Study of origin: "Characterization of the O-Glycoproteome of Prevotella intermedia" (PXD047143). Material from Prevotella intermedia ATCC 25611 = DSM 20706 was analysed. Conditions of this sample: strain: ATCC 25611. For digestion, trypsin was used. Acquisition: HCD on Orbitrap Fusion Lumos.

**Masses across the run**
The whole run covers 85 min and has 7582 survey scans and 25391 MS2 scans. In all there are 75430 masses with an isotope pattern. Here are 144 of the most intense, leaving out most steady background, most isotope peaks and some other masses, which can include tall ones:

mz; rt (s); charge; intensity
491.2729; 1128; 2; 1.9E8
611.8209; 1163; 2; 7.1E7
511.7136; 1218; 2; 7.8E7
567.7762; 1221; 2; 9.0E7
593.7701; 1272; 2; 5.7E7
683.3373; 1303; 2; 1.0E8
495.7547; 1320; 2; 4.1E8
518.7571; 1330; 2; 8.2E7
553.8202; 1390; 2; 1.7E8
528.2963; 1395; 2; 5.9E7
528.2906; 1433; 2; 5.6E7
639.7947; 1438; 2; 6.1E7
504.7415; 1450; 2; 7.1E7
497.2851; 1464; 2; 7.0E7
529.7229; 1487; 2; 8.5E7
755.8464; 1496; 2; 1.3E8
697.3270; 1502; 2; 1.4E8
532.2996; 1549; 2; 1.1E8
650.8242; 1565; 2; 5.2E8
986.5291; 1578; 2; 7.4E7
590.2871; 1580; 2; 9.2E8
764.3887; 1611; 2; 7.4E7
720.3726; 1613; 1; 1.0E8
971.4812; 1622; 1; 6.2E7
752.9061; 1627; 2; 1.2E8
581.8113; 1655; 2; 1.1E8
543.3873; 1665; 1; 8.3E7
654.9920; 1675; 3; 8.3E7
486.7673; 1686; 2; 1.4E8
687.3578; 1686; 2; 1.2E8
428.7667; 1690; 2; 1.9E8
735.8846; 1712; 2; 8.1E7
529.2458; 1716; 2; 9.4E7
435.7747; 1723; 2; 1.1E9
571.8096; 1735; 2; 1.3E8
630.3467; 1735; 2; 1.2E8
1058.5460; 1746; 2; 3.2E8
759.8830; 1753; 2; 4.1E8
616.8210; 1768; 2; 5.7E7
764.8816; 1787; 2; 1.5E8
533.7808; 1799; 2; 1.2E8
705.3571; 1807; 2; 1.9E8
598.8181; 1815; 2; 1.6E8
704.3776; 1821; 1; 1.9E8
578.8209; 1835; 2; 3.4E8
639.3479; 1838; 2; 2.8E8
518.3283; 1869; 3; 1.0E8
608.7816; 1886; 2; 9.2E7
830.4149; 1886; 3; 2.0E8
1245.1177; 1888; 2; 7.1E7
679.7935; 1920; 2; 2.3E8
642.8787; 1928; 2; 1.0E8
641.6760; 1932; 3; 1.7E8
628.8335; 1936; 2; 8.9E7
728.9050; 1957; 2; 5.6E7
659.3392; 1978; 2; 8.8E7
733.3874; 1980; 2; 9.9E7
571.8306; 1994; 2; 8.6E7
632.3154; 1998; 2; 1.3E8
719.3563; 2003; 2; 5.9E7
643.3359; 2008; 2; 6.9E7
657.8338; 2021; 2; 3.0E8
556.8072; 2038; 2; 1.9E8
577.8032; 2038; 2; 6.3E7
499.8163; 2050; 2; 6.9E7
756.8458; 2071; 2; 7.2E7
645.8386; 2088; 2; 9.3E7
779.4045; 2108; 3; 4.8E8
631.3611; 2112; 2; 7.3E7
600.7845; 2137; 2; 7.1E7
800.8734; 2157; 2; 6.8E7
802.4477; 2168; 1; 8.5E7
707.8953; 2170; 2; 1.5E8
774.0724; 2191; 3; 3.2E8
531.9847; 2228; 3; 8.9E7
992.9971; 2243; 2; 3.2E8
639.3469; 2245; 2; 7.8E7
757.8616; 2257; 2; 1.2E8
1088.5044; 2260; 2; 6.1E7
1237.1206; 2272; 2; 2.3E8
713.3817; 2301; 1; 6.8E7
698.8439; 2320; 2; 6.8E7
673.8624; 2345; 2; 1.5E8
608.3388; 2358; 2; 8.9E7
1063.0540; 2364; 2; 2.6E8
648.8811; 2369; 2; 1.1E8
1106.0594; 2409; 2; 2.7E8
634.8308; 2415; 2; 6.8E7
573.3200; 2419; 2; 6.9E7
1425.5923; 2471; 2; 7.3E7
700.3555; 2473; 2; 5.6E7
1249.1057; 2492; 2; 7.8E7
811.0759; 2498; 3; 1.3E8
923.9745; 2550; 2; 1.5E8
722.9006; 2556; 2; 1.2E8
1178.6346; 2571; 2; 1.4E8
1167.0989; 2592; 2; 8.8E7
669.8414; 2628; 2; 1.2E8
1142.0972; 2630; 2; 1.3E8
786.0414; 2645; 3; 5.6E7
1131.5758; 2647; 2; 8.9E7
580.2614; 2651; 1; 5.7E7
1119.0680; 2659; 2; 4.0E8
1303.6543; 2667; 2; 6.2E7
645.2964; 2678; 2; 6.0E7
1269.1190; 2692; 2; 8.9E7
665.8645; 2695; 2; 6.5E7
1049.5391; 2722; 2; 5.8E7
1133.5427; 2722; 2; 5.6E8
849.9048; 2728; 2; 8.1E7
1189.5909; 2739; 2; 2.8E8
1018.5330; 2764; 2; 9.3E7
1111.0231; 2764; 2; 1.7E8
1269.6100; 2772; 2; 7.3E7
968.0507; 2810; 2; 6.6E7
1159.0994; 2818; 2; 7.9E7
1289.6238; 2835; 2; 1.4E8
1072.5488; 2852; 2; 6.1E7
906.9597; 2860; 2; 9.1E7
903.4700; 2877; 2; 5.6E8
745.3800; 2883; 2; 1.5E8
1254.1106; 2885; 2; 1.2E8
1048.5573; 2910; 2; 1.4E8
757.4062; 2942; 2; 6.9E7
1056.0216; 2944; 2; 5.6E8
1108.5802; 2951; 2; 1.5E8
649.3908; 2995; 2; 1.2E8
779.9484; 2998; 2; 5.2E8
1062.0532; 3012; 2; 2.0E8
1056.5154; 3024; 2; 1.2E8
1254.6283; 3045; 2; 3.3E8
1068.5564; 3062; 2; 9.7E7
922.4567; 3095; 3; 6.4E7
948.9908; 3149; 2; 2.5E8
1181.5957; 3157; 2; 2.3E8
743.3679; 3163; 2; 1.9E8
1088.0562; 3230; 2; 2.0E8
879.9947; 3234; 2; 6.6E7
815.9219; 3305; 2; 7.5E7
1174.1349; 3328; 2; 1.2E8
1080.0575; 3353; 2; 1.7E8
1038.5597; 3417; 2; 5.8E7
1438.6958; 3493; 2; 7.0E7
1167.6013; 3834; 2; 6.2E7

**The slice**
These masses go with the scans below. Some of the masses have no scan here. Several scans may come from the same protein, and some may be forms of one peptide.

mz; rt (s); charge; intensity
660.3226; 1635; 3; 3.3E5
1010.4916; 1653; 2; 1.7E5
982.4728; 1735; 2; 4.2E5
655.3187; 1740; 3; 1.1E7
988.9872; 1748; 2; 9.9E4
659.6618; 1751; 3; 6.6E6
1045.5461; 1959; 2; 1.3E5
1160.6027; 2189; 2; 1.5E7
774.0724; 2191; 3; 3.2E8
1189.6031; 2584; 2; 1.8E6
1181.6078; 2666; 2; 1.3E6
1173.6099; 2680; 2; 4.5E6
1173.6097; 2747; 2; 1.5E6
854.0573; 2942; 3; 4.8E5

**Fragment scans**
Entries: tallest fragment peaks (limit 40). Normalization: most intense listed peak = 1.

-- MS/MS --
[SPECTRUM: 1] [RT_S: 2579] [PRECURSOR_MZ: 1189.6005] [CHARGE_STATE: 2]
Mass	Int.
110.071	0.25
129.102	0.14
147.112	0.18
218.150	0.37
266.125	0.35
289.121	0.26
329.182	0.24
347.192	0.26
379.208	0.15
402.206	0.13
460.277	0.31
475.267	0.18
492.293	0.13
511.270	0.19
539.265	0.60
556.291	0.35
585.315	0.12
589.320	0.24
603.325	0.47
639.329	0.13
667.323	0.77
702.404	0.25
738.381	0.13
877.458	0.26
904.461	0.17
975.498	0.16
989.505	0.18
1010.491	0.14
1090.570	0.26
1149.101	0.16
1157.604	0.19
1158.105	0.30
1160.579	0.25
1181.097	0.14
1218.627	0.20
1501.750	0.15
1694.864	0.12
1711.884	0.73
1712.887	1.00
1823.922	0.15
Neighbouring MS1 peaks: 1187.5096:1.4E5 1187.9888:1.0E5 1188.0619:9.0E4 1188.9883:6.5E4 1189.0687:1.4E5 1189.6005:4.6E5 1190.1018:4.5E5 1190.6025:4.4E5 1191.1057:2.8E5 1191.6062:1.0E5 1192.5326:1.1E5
Matched peaks: imm. H (110.07) | y(1)-H2O (129.10) | y(1) (147.11) | y(2) (218.15) | internal HQ (266.13) | b(2) (289.12) | y(3)-H2O (329.18) | y(3) (347.19) | internal IHQ (379.21) | b(3) (402.21) | y(4) (460.28) | b(4)-CH4SO (475.27) | a(4) (511.27) | b(4) (539.27) | y(5) (589.32) | b(5)-CH4SO (603.33) | a(5) (639.33) | b(5) (667.32) | y(6) (702.40) | b(7) (877.46) | y(8) (904.46) | y(9) (975.50) | b(10) (1090.57) | prec-CH4SO++ (1157.60) | prec-CH4SO++ 13C (1158.11) | y(11) (1160.58) | prec-NH3++ (1181.10) | b(11) (1218.63) | y(15) (1501.75) | y(17)-NH3 (1694.86) | y(17) (1711.88) | y(17) 13C (1712.89)
Best candidate: (+42.01)-VM(+15.99)IHQPLGGVQGQASDIEIEAK
Reliability: 90%
From: ATP-dependent Clp protease proteolytic subunit (clpP, A0A1P8JMP6)

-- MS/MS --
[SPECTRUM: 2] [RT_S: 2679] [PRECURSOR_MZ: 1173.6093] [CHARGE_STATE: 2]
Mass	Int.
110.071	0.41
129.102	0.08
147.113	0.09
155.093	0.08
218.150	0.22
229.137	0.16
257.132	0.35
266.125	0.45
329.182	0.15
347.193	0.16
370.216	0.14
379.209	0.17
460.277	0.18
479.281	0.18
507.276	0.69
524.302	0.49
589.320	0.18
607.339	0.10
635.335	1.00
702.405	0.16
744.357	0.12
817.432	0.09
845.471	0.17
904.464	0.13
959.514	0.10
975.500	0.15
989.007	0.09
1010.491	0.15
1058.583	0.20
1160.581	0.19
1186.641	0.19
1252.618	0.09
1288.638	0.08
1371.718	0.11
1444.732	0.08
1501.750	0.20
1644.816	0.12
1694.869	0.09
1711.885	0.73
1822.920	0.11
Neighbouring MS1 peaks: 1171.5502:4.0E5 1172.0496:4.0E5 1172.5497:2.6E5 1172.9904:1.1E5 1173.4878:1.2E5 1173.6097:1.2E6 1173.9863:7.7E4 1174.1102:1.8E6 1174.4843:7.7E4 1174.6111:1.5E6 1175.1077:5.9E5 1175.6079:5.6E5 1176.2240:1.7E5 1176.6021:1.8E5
Against scan 1, the neutral mass is about 31.98 Da lighter. Shared peaks include scan 1's y(4), y(5), y(6), y(8), y(9), y(11), y(15) and y(17). Shifted by that mass: that scan's b(2) to 257.13, b(3) to 370.22, b(4) to 507.28, b(5) to 635.34, b(7) to 845.47.
Matched peaks: imm. H (110.07) | y(1)-H2O (129.10) | y(1) (147.11) | y(2) (218.15) | a(2) (229.14) | b(2) (257.13) | internal HQ (266.13) | y(3)-H2O (329.18) | y(3) (347.19) | b(3) (370.22) | internal IHQ (379.21) | y(4) (460.28) | a(4) (479.28) | b(4) (507.28) | y(5) (589.32) | a(5) (607.34) | b(5) (635.34) | y(6) (702.41) | y(7) (817.43) | b(7) (845.47) | y(8) (904.46) | b(9) (959.51) | y(9) (975.50) | y(19)++ (989.01) | b(10) (1058.58) | y(11) (1160.58) | b(11) (1186.64) | y(12) (1288.64) | b(13) (1371.72) | y(14) (1444.73) | y(15) (1501.75) | b(16) (1644.82) | y(17)-NH3 (1694.87) | y(17) (1711.89) | y(18)-NH3 (1822.92)
Best candidate: (+26.02)-VMIHQPLGGVQGQASDIEIEAK
Reliability: 90%
From: ATP-dependent Clp protease proteolytic subunit (clpP, A0A1P8JMP6)

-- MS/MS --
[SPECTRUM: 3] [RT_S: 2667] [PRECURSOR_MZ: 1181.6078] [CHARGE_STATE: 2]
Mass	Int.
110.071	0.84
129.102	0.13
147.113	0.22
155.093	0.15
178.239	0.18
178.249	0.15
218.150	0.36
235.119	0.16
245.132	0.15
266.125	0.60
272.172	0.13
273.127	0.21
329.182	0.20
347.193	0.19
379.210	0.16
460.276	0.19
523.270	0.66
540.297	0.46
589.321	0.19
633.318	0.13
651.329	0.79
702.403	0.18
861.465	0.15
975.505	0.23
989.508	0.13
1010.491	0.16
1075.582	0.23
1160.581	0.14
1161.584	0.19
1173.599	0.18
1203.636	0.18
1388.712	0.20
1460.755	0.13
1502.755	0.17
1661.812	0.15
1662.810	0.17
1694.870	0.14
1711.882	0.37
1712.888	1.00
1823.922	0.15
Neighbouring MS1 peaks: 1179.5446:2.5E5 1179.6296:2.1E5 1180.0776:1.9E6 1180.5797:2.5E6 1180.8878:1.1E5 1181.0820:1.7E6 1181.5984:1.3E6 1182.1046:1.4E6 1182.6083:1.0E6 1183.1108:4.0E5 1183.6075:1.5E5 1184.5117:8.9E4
Relative to scan 1, the neutral mass is about 15.99 Da lighter. Recurring here: that scan's y(1), y(2), y(3), y(4), y(5), y(6), y(11) and y(17). Shifted by that mass: scan 1's b(4) to 523.27, b(5) to 651.33, b(7) to 861.47.
Matched peaks: imm. H (110.07) | y(1)-H2O (129.10) | y(1) (147.11) | y(2) (218.15) | a(2) (245.13) | internal HQ (266.13) | b(2) (273.13) | y(3)-H2O (329.18) | y(3) (347.19) | internal IHQ (379.21) | y(4) (460.28) | b(4) (523.27) | y(5) (589.32) | b(5)-H2O (633.32) | b(5) (651.33) | y(6) (702.40) | b(7) (861.47) | b(9) (975.51) | y(11) (1160.58) | y(11) 13C (1161.58) | y(17)-NH3 (1694.87) | y(17) (1711.88)
Best candidate: (+42.01)-VMIHQPLGGVQGQASDIEIEAK
Reliability: 85%
Lower-ranked matches: another sequence or form, probability 15%
From: ATP-dependent Clp protease proteolytic subunit (clpP, A0A1P8JMP6)

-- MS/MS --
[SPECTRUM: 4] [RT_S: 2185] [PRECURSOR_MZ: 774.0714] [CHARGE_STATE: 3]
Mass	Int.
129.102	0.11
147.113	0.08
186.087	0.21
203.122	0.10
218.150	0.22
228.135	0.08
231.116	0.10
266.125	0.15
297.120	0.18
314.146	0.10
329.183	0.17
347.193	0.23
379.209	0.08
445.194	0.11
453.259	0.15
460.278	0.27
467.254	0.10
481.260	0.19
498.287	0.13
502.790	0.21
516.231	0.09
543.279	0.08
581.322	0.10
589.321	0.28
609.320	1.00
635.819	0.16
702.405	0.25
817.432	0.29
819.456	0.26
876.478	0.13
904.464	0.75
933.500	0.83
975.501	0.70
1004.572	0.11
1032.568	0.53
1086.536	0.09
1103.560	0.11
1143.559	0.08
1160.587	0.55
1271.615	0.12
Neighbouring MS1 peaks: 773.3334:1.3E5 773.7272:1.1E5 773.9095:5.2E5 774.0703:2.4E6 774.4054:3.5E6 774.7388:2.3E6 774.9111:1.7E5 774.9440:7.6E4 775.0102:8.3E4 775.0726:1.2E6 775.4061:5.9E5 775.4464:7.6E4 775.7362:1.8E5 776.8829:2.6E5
Relative to scan 2, this peptide measures about 26.01 Da lighter. The peaks in common include that scan's y(3), y(4), y(5), y(6), y(7), y(8), y(9) and y(11). Shifted by that mass: that scan's b(2) to 231.12, b(4) to 481.26, b(5) to 609.32, b(7) to 819.46, b(9) to 933.50.
Matched peaks: y(1)-H2O (129.10) | y(1) (147.11) | internal QG (186.09) | a(2) (203.12) | y(2) (218.15) | internal VQ (228.14) | b(2) (231.12) | internal HQ (266.13) | internal QGQ (314.15) | y(3)-H2O (329.18) | y(3) (347.19) | internal IHQ (379.21) | internal SDIE (445.19) | y(4) (460.28) | b(9)++ (467.25) | b(4) (481.26) | y(10)-H2O++ (543.28) | a(5) (581.32) | y(5) (589.32) | b(5) (609.32) | y(12)-H2O++ (635.82) | y(6) (702.41) | y(7) (817.43) | b(7) (819.46) | b(8) (876.48) | y(8) (904.46) | b(9) (933.50) | y(9) (975.50) | a(10) (1004.57) | b(10) (1032.57) | y(10)-NH3 (1086.54) | y(10) (1103.56) | y(11)-NH3 (1143.56) | y(11) (1160.59) | y(12)-NH3 (1271.62)
Best candidate: VMIHQPLGGVQGQASDIEIEAK
Reliability: 99%
From: ATP-dependent Clp protease proteolytic subunit (clpP, A0A1P8JMP6)

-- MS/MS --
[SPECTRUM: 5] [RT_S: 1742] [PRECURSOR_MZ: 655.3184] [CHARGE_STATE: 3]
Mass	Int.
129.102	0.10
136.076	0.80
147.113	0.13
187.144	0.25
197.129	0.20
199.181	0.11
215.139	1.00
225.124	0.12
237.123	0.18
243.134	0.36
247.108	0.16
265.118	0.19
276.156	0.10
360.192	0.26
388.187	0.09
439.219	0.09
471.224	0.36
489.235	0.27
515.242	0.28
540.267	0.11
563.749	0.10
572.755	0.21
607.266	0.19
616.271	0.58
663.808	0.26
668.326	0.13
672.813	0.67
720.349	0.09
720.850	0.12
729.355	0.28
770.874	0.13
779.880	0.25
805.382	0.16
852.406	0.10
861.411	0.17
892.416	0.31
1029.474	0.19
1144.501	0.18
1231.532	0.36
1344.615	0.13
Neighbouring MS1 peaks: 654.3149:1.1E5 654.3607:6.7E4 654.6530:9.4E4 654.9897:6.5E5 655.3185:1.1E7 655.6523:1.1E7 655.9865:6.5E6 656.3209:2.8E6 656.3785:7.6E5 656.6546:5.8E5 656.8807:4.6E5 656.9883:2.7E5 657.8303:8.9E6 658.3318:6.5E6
Matched peaks: y(1)-H2O (129.10) | imm. Y (136.08) | y(1) (147.11) | a(2) (215.14) | b(2)-H2O (225.12) | internal YT-CO (237.12) | b(2) (243.13) | internal YT-H2O (247.11) | internal YT (265.12) | y(2) (276.16) | b(3)-H2O (388.19) | y(3) (439.22) | b(4)-H2O (489.24) | y(8)++ (515.24) | y(4) (540.27) | y(9)-H2O++ (563.75) | y(9)++ (572.76) | y(10)-H2O++ (607.27) | y(10)++ (616.27) | y(11)-H2O++ (663.81) | y(5) (668.33) | y(11)++ (672.81) | y(12)-H2O++ (720.35) | y(12)-H2O++ 13C (720.85) | y(12)++ (729.36) | y(13)-H2O++ (770.87) | y(13)++ (779.88) | y(6) (805.38) | y(14)-H2O++ (852.41) | y(14)++ (861.41) | y(7) (892.42) | y(8) (1029.47) | y(9) (1144.50) | y(10) (1231.53) | y(11) (1344.62)
Best candidate: ELYTIISN(+0.98)HSHQTYEK
Reliability: 99%
From: ATP-dependent Clp protease proteolytic subunit (clpP, A0A1P8JMP6)

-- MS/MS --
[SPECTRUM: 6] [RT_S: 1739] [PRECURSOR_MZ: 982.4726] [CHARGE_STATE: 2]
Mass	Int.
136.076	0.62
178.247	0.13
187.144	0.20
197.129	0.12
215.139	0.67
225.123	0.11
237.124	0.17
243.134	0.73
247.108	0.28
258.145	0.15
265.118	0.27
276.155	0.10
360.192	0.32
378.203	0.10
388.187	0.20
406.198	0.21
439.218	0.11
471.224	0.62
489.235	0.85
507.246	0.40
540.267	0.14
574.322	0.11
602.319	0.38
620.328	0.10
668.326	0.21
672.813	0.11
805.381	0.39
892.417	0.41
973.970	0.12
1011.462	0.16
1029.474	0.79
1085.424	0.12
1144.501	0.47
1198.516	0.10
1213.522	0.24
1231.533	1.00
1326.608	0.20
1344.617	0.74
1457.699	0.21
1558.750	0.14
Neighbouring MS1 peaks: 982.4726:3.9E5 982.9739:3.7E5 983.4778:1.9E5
The same neutral mass as scan 5, at another charge and at about the same time. Shared peaks include scan 5's y(5), y(6), y(7), y(8), y(9), y(10), y(11) and y(11)++.
Matched peaks: imm. Y (136.08) | a(2) (215.14) | b(2)-H2O (225.12) | internal YT-CO (237.12) | b(2) (243.13) | internal YT-H2O (247.11) | y(2)-H2O (258.15) | internal YT (265.12) | y(2) (276.16) | a(3) (378.20) | b(3)-H2O (388.19) | b(3) (406.20) | y(3) (439.22) | b(4)-H2O (489.24) | b(4) (507.25) | y(4) (540.27) | b(5)-H2O (602.32) | b(5) (620.33) | y(5) (668.33) | y(11)++ (672.81) | y(6) (805.38) | y(7) (892.42) | y(8)-H2O (1011.46) | y(8) (1029.47) | y(9) (1144.50) | y(10)-H2O (1213.52) | y(10) (1231.53) | y(11)-H2O (1326.61) | y(11) (1344.62) | y(12) (1457.70) | y(13) (1558.75)
Best candidate: ELYTIISN(+0.98)HSHQTYEK
Reliability: 99%
From: ATP-dependent Clp protease proteolytic subunit (clpP, A0A1P8JMP6)

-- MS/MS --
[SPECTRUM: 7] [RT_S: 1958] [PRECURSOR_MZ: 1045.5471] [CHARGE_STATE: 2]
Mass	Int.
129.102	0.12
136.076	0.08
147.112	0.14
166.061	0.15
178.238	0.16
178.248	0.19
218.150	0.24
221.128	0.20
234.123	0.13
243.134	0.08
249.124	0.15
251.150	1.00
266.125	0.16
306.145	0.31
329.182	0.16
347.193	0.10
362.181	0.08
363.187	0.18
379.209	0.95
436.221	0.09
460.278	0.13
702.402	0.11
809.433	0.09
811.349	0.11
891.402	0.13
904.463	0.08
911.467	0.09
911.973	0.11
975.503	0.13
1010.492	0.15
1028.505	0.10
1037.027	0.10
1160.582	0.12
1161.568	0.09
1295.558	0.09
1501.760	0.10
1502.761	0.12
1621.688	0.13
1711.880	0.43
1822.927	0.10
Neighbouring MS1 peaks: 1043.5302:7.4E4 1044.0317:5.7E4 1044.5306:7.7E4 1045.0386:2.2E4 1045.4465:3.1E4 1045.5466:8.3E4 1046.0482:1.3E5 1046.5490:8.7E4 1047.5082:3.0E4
Compared with scan 4, this peptide measures about 230.11 Da lighter. Recurring here: that scan's y(1), y(2), y(3), y(4), y(6), y(8), y(9) and y(11). Shifted by that mass: scan 4's b(4) to 251.15 (b(2) here), b(5) to 379.21 (b(3) here).
Matched peaks: y(1)-H2O (129.10) | y(1) (147.11) | y(2) (218.15) | internal IE (243.13) | b(2) (251.15) | internal HQ (266.13) | y(3)-H2O (329.18) | y(3) (347.19) | b(3)-NH3 (362.18) | b(3) (379.21) | y(4) (460.28) | y(6) (702.40) | y(8) (904.46) | y(18)-H2O++ (911.47) | y(18)-NH3++ (911.97) | y(9) (975.50) | prec-NH3++ (1037.03) | y(11) (1160.58) | b(15) (1501.76) | b(15) 13C (1502.76) | y(17) (1711.88) | y(18)-NH3 (1822.93)
Best candidate: IHQPLGGVQGQASDIEIEAK
Reliability: 99%
From: ATP-dependent Clp protease proteolytic subunit (clpP, A0A1P8JMP6)

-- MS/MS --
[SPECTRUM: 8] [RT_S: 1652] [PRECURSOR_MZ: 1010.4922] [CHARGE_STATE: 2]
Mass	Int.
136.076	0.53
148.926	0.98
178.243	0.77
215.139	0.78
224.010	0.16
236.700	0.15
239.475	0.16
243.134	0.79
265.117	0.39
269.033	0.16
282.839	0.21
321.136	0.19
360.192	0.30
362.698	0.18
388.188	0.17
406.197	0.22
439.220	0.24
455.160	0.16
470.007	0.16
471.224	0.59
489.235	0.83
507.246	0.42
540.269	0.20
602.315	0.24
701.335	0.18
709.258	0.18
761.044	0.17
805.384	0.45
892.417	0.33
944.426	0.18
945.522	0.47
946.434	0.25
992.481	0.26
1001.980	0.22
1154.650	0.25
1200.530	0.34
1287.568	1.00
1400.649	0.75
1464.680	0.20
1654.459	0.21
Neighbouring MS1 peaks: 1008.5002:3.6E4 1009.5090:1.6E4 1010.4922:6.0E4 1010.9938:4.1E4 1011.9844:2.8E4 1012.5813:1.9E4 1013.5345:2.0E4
Against scan 5, this peptide measures about 56.04 Da heavier. Shared peaks include that scan's b(2), y(3), y(4), y(6) and y(7). Shifted by that mass: that scan's y(9) to 1200.53, y(10) to 1287.57, y(11) to 1400.65.
Matched peaks: imm. Y (136.08) | a(2) (215.14) | b(2) (243.13) | internal YT (265.12) | b(3)-H2O (388.19) | b(3) (406.20) | y(3) (439.22) | b(4)-H2O (489.24) | b(4) (507.25) | y(4) (540.27) | b(5)-H2O (602.32) | y(6) (805.38) | y(7) (892.42) | prec-NH3++ (1001.98) | y(9) (1200.53) | y(10) (1287.57) | y(11) (1400.65)
Best candidate: ELYTIISNH(+57.02)SHQTYEK
Reliability: 75%
Lower-ranked matches: another sequence or form, probability 25%
From: ATP-dependent Clp protease proteolytic subunit (clpP, A0A1P8JMP6), if the peptide is right

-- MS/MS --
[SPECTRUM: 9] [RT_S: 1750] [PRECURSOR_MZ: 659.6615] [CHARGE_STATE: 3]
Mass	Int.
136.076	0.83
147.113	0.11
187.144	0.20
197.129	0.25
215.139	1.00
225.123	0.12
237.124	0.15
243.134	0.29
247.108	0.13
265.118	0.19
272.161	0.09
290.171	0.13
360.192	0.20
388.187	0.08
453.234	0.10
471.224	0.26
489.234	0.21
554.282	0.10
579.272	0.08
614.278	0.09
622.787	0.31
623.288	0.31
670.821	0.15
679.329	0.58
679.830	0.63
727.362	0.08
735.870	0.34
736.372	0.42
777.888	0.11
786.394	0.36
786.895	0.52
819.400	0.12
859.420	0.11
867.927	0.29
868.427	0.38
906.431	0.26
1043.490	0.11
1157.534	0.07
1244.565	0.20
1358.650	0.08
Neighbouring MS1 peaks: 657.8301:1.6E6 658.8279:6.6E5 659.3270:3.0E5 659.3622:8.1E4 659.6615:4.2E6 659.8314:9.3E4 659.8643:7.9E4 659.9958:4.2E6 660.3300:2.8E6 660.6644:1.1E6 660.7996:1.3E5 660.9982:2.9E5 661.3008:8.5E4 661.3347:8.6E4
Against scan 5, the neutral mass is about 13.03 Da heavier. The peaks in common include scan 5's b(2) and y(1). Shifted by that mass, divided by the ion's charge: scan 5's y(9) to 1157.53, y(9)++ to 579.27, y(10) to 1244.57, y(10)++ to 622.79, y(11)++ to 679.33.
Matched peaks: imm. Y (136.08) | y(1) (147.11) | a(2) (215.14) | b(2)-H2O (225.12) | internal YT-CO (237.12) | b(2) (243.13) | internal YT-H2O (247.11) | internal YT (265.12) | y(2)-H2O (272.16) | y(2) (290.17) | b(3)-H2O (388.19) | y(3) (453.23) | b(4)-H2O (489.23) | y(4) (554.28) | y(9)++ (579.27) | y(10)-NH3++ (614.28) | y(10)++ (622.79) | y(10)++ 13C (623.29) | y(11)-NH3++ (670.82) | y(11)++ (679.33) | y(11)++ 13C (679.83) | y(12)-NH3++ (727.36) | y(12)++ (735.87) | y(12)++ 13C (736.37) | y(13)-NH3++ (777.89) | y(13)++ (786.39) | y(13)++ 13C (786.90) | y(6) (819.40) | y(14)-NH3++ (859.42) | y(14)++ (867.93) | y(14)++ 13C (868.43) | y(7) (906.43) | y(8) (1043.49) | y(9) (1157.53) | y(10) (1244.57)
Best candidate: ELYTIISNHSHQTYE(+14.02)K
Reliability: 90%
From: ATP-dependent Clp protease proteolytic subunit (clpP, A0A1P8JMP6)

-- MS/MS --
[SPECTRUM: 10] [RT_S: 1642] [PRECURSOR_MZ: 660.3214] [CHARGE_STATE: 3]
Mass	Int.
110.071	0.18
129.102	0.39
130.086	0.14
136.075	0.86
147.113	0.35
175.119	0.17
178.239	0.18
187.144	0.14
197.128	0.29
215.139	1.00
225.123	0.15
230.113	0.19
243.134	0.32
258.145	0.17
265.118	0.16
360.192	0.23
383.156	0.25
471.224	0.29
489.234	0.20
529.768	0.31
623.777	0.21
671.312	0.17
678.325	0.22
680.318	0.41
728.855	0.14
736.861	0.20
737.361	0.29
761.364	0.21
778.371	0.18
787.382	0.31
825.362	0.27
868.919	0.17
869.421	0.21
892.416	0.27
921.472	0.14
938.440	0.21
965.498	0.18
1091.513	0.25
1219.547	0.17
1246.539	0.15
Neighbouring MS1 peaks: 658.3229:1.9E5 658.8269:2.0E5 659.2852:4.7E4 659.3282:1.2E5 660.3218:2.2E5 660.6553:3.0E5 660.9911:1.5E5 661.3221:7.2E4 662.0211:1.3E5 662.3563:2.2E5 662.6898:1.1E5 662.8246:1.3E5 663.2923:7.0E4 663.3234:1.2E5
Matched peaks: imm. H (110.07) | y(1)-H2O (129.10) | y(1)-NH3 (130.09) | imm. Y (136.08) | y(1) (147.11) | a(2) (215.14) | b(2)-H2O (225.12) | internal QT (230.11) | b(2) (243.13) | y(2)-H2O (258.15) | internal YT (265.12) | b(4)-H2O (489.23) | y(10)++ (623.78) | y(11)-H2O++ (671.31) | y(11)++ (680.32) | y(12)++ (736.86) | y(12)++ 13C (737.36) | y(13)-H2O++ (778.37) | y(13)++ (787.38) | y(14)++ (868.92) | y(14)++ 13C (869.42) | y(7) (892.42) | y(10) (1246.54)
Best candidate: ELYTIISNH(+15.99)SHQTYEK
Reliability: 35%
Lower-ranked matches: another sequence or form, probability 65%
From: ATP-dependent Clp protease proteolytic subunit (clpP, A0A1P8JMP6), if the peptide is right

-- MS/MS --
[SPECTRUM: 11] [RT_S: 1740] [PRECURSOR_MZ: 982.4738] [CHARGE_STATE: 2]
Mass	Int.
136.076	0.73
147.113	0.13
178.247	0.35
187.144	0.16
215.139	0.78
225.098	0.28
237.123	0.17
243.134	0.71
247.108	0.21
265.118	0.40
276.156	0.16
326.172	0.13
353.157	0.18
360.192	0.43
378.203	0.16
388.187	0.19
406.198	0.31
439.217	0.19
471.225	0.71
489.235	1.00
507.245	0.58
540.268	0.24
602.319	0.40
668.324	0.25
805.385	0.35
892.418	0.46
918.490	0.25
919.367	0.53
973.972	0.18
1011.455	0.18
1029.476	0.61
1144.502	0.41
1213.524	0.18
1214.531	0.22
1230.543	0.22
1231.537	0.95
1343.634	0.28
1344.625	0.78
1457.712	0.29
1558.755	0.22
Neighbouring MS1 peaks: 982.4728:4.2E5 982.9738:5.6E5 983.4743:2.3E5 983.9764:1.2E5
The same neutral mass as scan 5, at another charge and at about the same time. Shared peaks include that scan's y(4), y(5), y(6), y(7), y(8), y(9), y(10) and y(11).
Matched peaks: imm. Y (136.08) | y(1) (147.11) | a(2) (215.14) | internal HS (225.10) | internal YT-CO (237.12) | b(2) (243.13) | internal YT-H2O (247.11) | internal YT (265.12) | y(2) (276.16) | internal SHQ (353.16) | a(3) (378.20) | b(3)-H2O (388.19) | b(3) (406.20) | y(3) (439.22) | b(4)-H2O (489.24) | b(4) (507.25) | y(4) (540.27) | b(5)-H2O (602.32) | y(5) (668.32) | y(6) (805.39) | y(7) (892.42) | y(8) (1029.48) | y(9) (1144.50) | y(10)-H2O (1213.52) | y(10)-H2O 13C (1214.53) | y(10) (1231.54) | y(11) (1344.63) | y(12) (1457.71) | y(13) (1558.76)
Best candidate: ELYTIISN(+0.98)HSHQTYEK
Reliability: 99%
From: ATP-dependent Clp protease proteolytic subunit (clpP, A0A1P8JMP6)

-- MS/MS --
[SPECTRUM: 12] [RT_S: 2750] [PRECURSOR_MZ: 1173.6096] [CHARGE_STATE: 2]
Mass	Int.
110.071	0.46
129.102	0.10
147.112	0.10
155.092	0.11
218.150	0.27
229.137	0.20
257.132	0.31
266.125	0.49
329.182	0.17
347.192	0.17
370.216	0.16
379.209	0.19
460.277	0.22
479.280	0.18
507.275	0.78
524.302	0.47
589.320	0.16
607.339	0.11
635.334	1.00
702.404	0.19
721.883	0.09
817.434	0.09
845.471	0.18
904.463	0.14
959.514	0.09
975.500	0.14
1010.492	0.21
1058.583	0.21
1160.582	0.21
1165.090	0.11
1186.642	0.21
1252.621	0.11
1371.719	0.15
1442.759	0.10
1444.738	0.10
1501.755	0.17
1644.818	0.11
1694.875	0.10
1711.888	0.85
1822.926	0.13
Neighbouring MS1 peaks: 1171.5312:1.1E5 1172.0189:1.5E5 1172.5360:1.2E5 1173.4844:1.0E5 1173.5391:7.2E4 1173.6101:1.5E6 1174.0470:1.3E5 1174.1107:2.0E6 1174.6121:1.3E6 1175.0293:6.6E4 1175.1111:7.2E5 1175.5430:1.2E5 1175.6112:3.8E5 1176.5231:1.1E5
Same precursor as scan 2. Recurring here: scan 2's y(6), y(7), y(8), y(9), y(11), y(14), y(15) and y(17).
Matched peaks: imm. H (110.07) | y(1)-H2O (129.10) | y(1) (147.11) | y(2) (218.15) | a(2) (229.14) | b(2) (257.13) | internal HQ (266.13) | y(3)-H2O (329.18) | y(3) (347.19) | b(3) (370.22) | internal IHQ (379.21) | y(4) (460.28) | a(4) (479.28) | b(4) (507.28) | y(5) (589.32) | a(5) (607.34) | b(5) (635.33) | y(6) (702.40) | b(14)++ (721.88) | y(7) (817.43) | b(7) (845.47) | y(8) (904.46) | b(9) (959.51) | y(9) (975.50) | b(10) (1058.58) | y(11) (1160.58) | prec-NH3++ (1165.09) | b(11) (1186.64) | b(13) (1371.72) | b(14) (1442.76) | y(14) (1444.74) | y(15) (1501.76) | b(16) (1644.82) | y(17)-NH3 (1694.88) | y(17) (1711.89) | y(18)-NH3 (1822.93)
Best candidate: (+26.02)-VMIHQPLGGVQGQASDIEIEAK
Reliability: 85%
Lower-ranked matches: another sequence or form, probability 15%
From: ATP-dependent Clp protease proteolytic subunit (clpP, A0A1P8JMP6)

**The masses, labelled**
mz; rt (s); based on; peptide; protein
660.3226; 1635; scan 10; ELYTIISNH(+15.99)SHQTYEK (only a guess); clpP, if the peptide is right
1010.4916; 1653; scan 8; ELYTIISNH(+57.02)SHQTYEK (uncertain); clpP, if the peptide is right
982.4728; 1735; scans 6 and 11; ELYTIISN(+0.98)HSHQTYEK; clpP
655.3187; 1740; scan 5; ELYTIISN(+0.98)HSHQTYEK; clpP
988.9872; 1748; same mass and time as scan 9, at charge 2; ELYTIISNHSHQTYE(+14.02)K; clpP
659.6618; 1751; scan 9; ELYTIISNHSHQTYE(+14.02)K; clpP
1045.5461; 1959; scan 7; IHQPLGGVQGQASDIEIEAK; clpP
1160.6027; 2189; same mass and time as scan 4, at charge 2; VMIHQPLGGVQGQASDIEIEAK; clpP
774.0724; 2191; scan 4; VMIHQPLGGVQGQASDIEIEAK; clpP
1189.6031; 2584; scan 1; (+42.01)-VM(+15.99)IHQPLGGVQGQASDIEIEAK; clpP
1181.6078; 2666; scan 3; (+42.01)-VMIHQPLGGVQGQASDIEIEAK; clpP
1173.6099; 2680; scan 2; (+26.02)-VMIHQPLGGVQGQASDIEIEAK; clpP
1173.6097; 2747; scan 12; (+26.02)-VMIHQPLGGVQGQASDIEIEAK; clpP
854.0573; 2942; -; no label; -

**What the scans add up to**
- Scans 1, 2, 3, 4, 5, 6, 7, 9, 11 and 12: 3 peptides of ATP-dependent Clp protease proteolytic subunit (clpP, A0A1P8JMP6). These scans cover residues 147-168 and 176-191 of its 221 residues. Scans 8 and 10 may belong here too.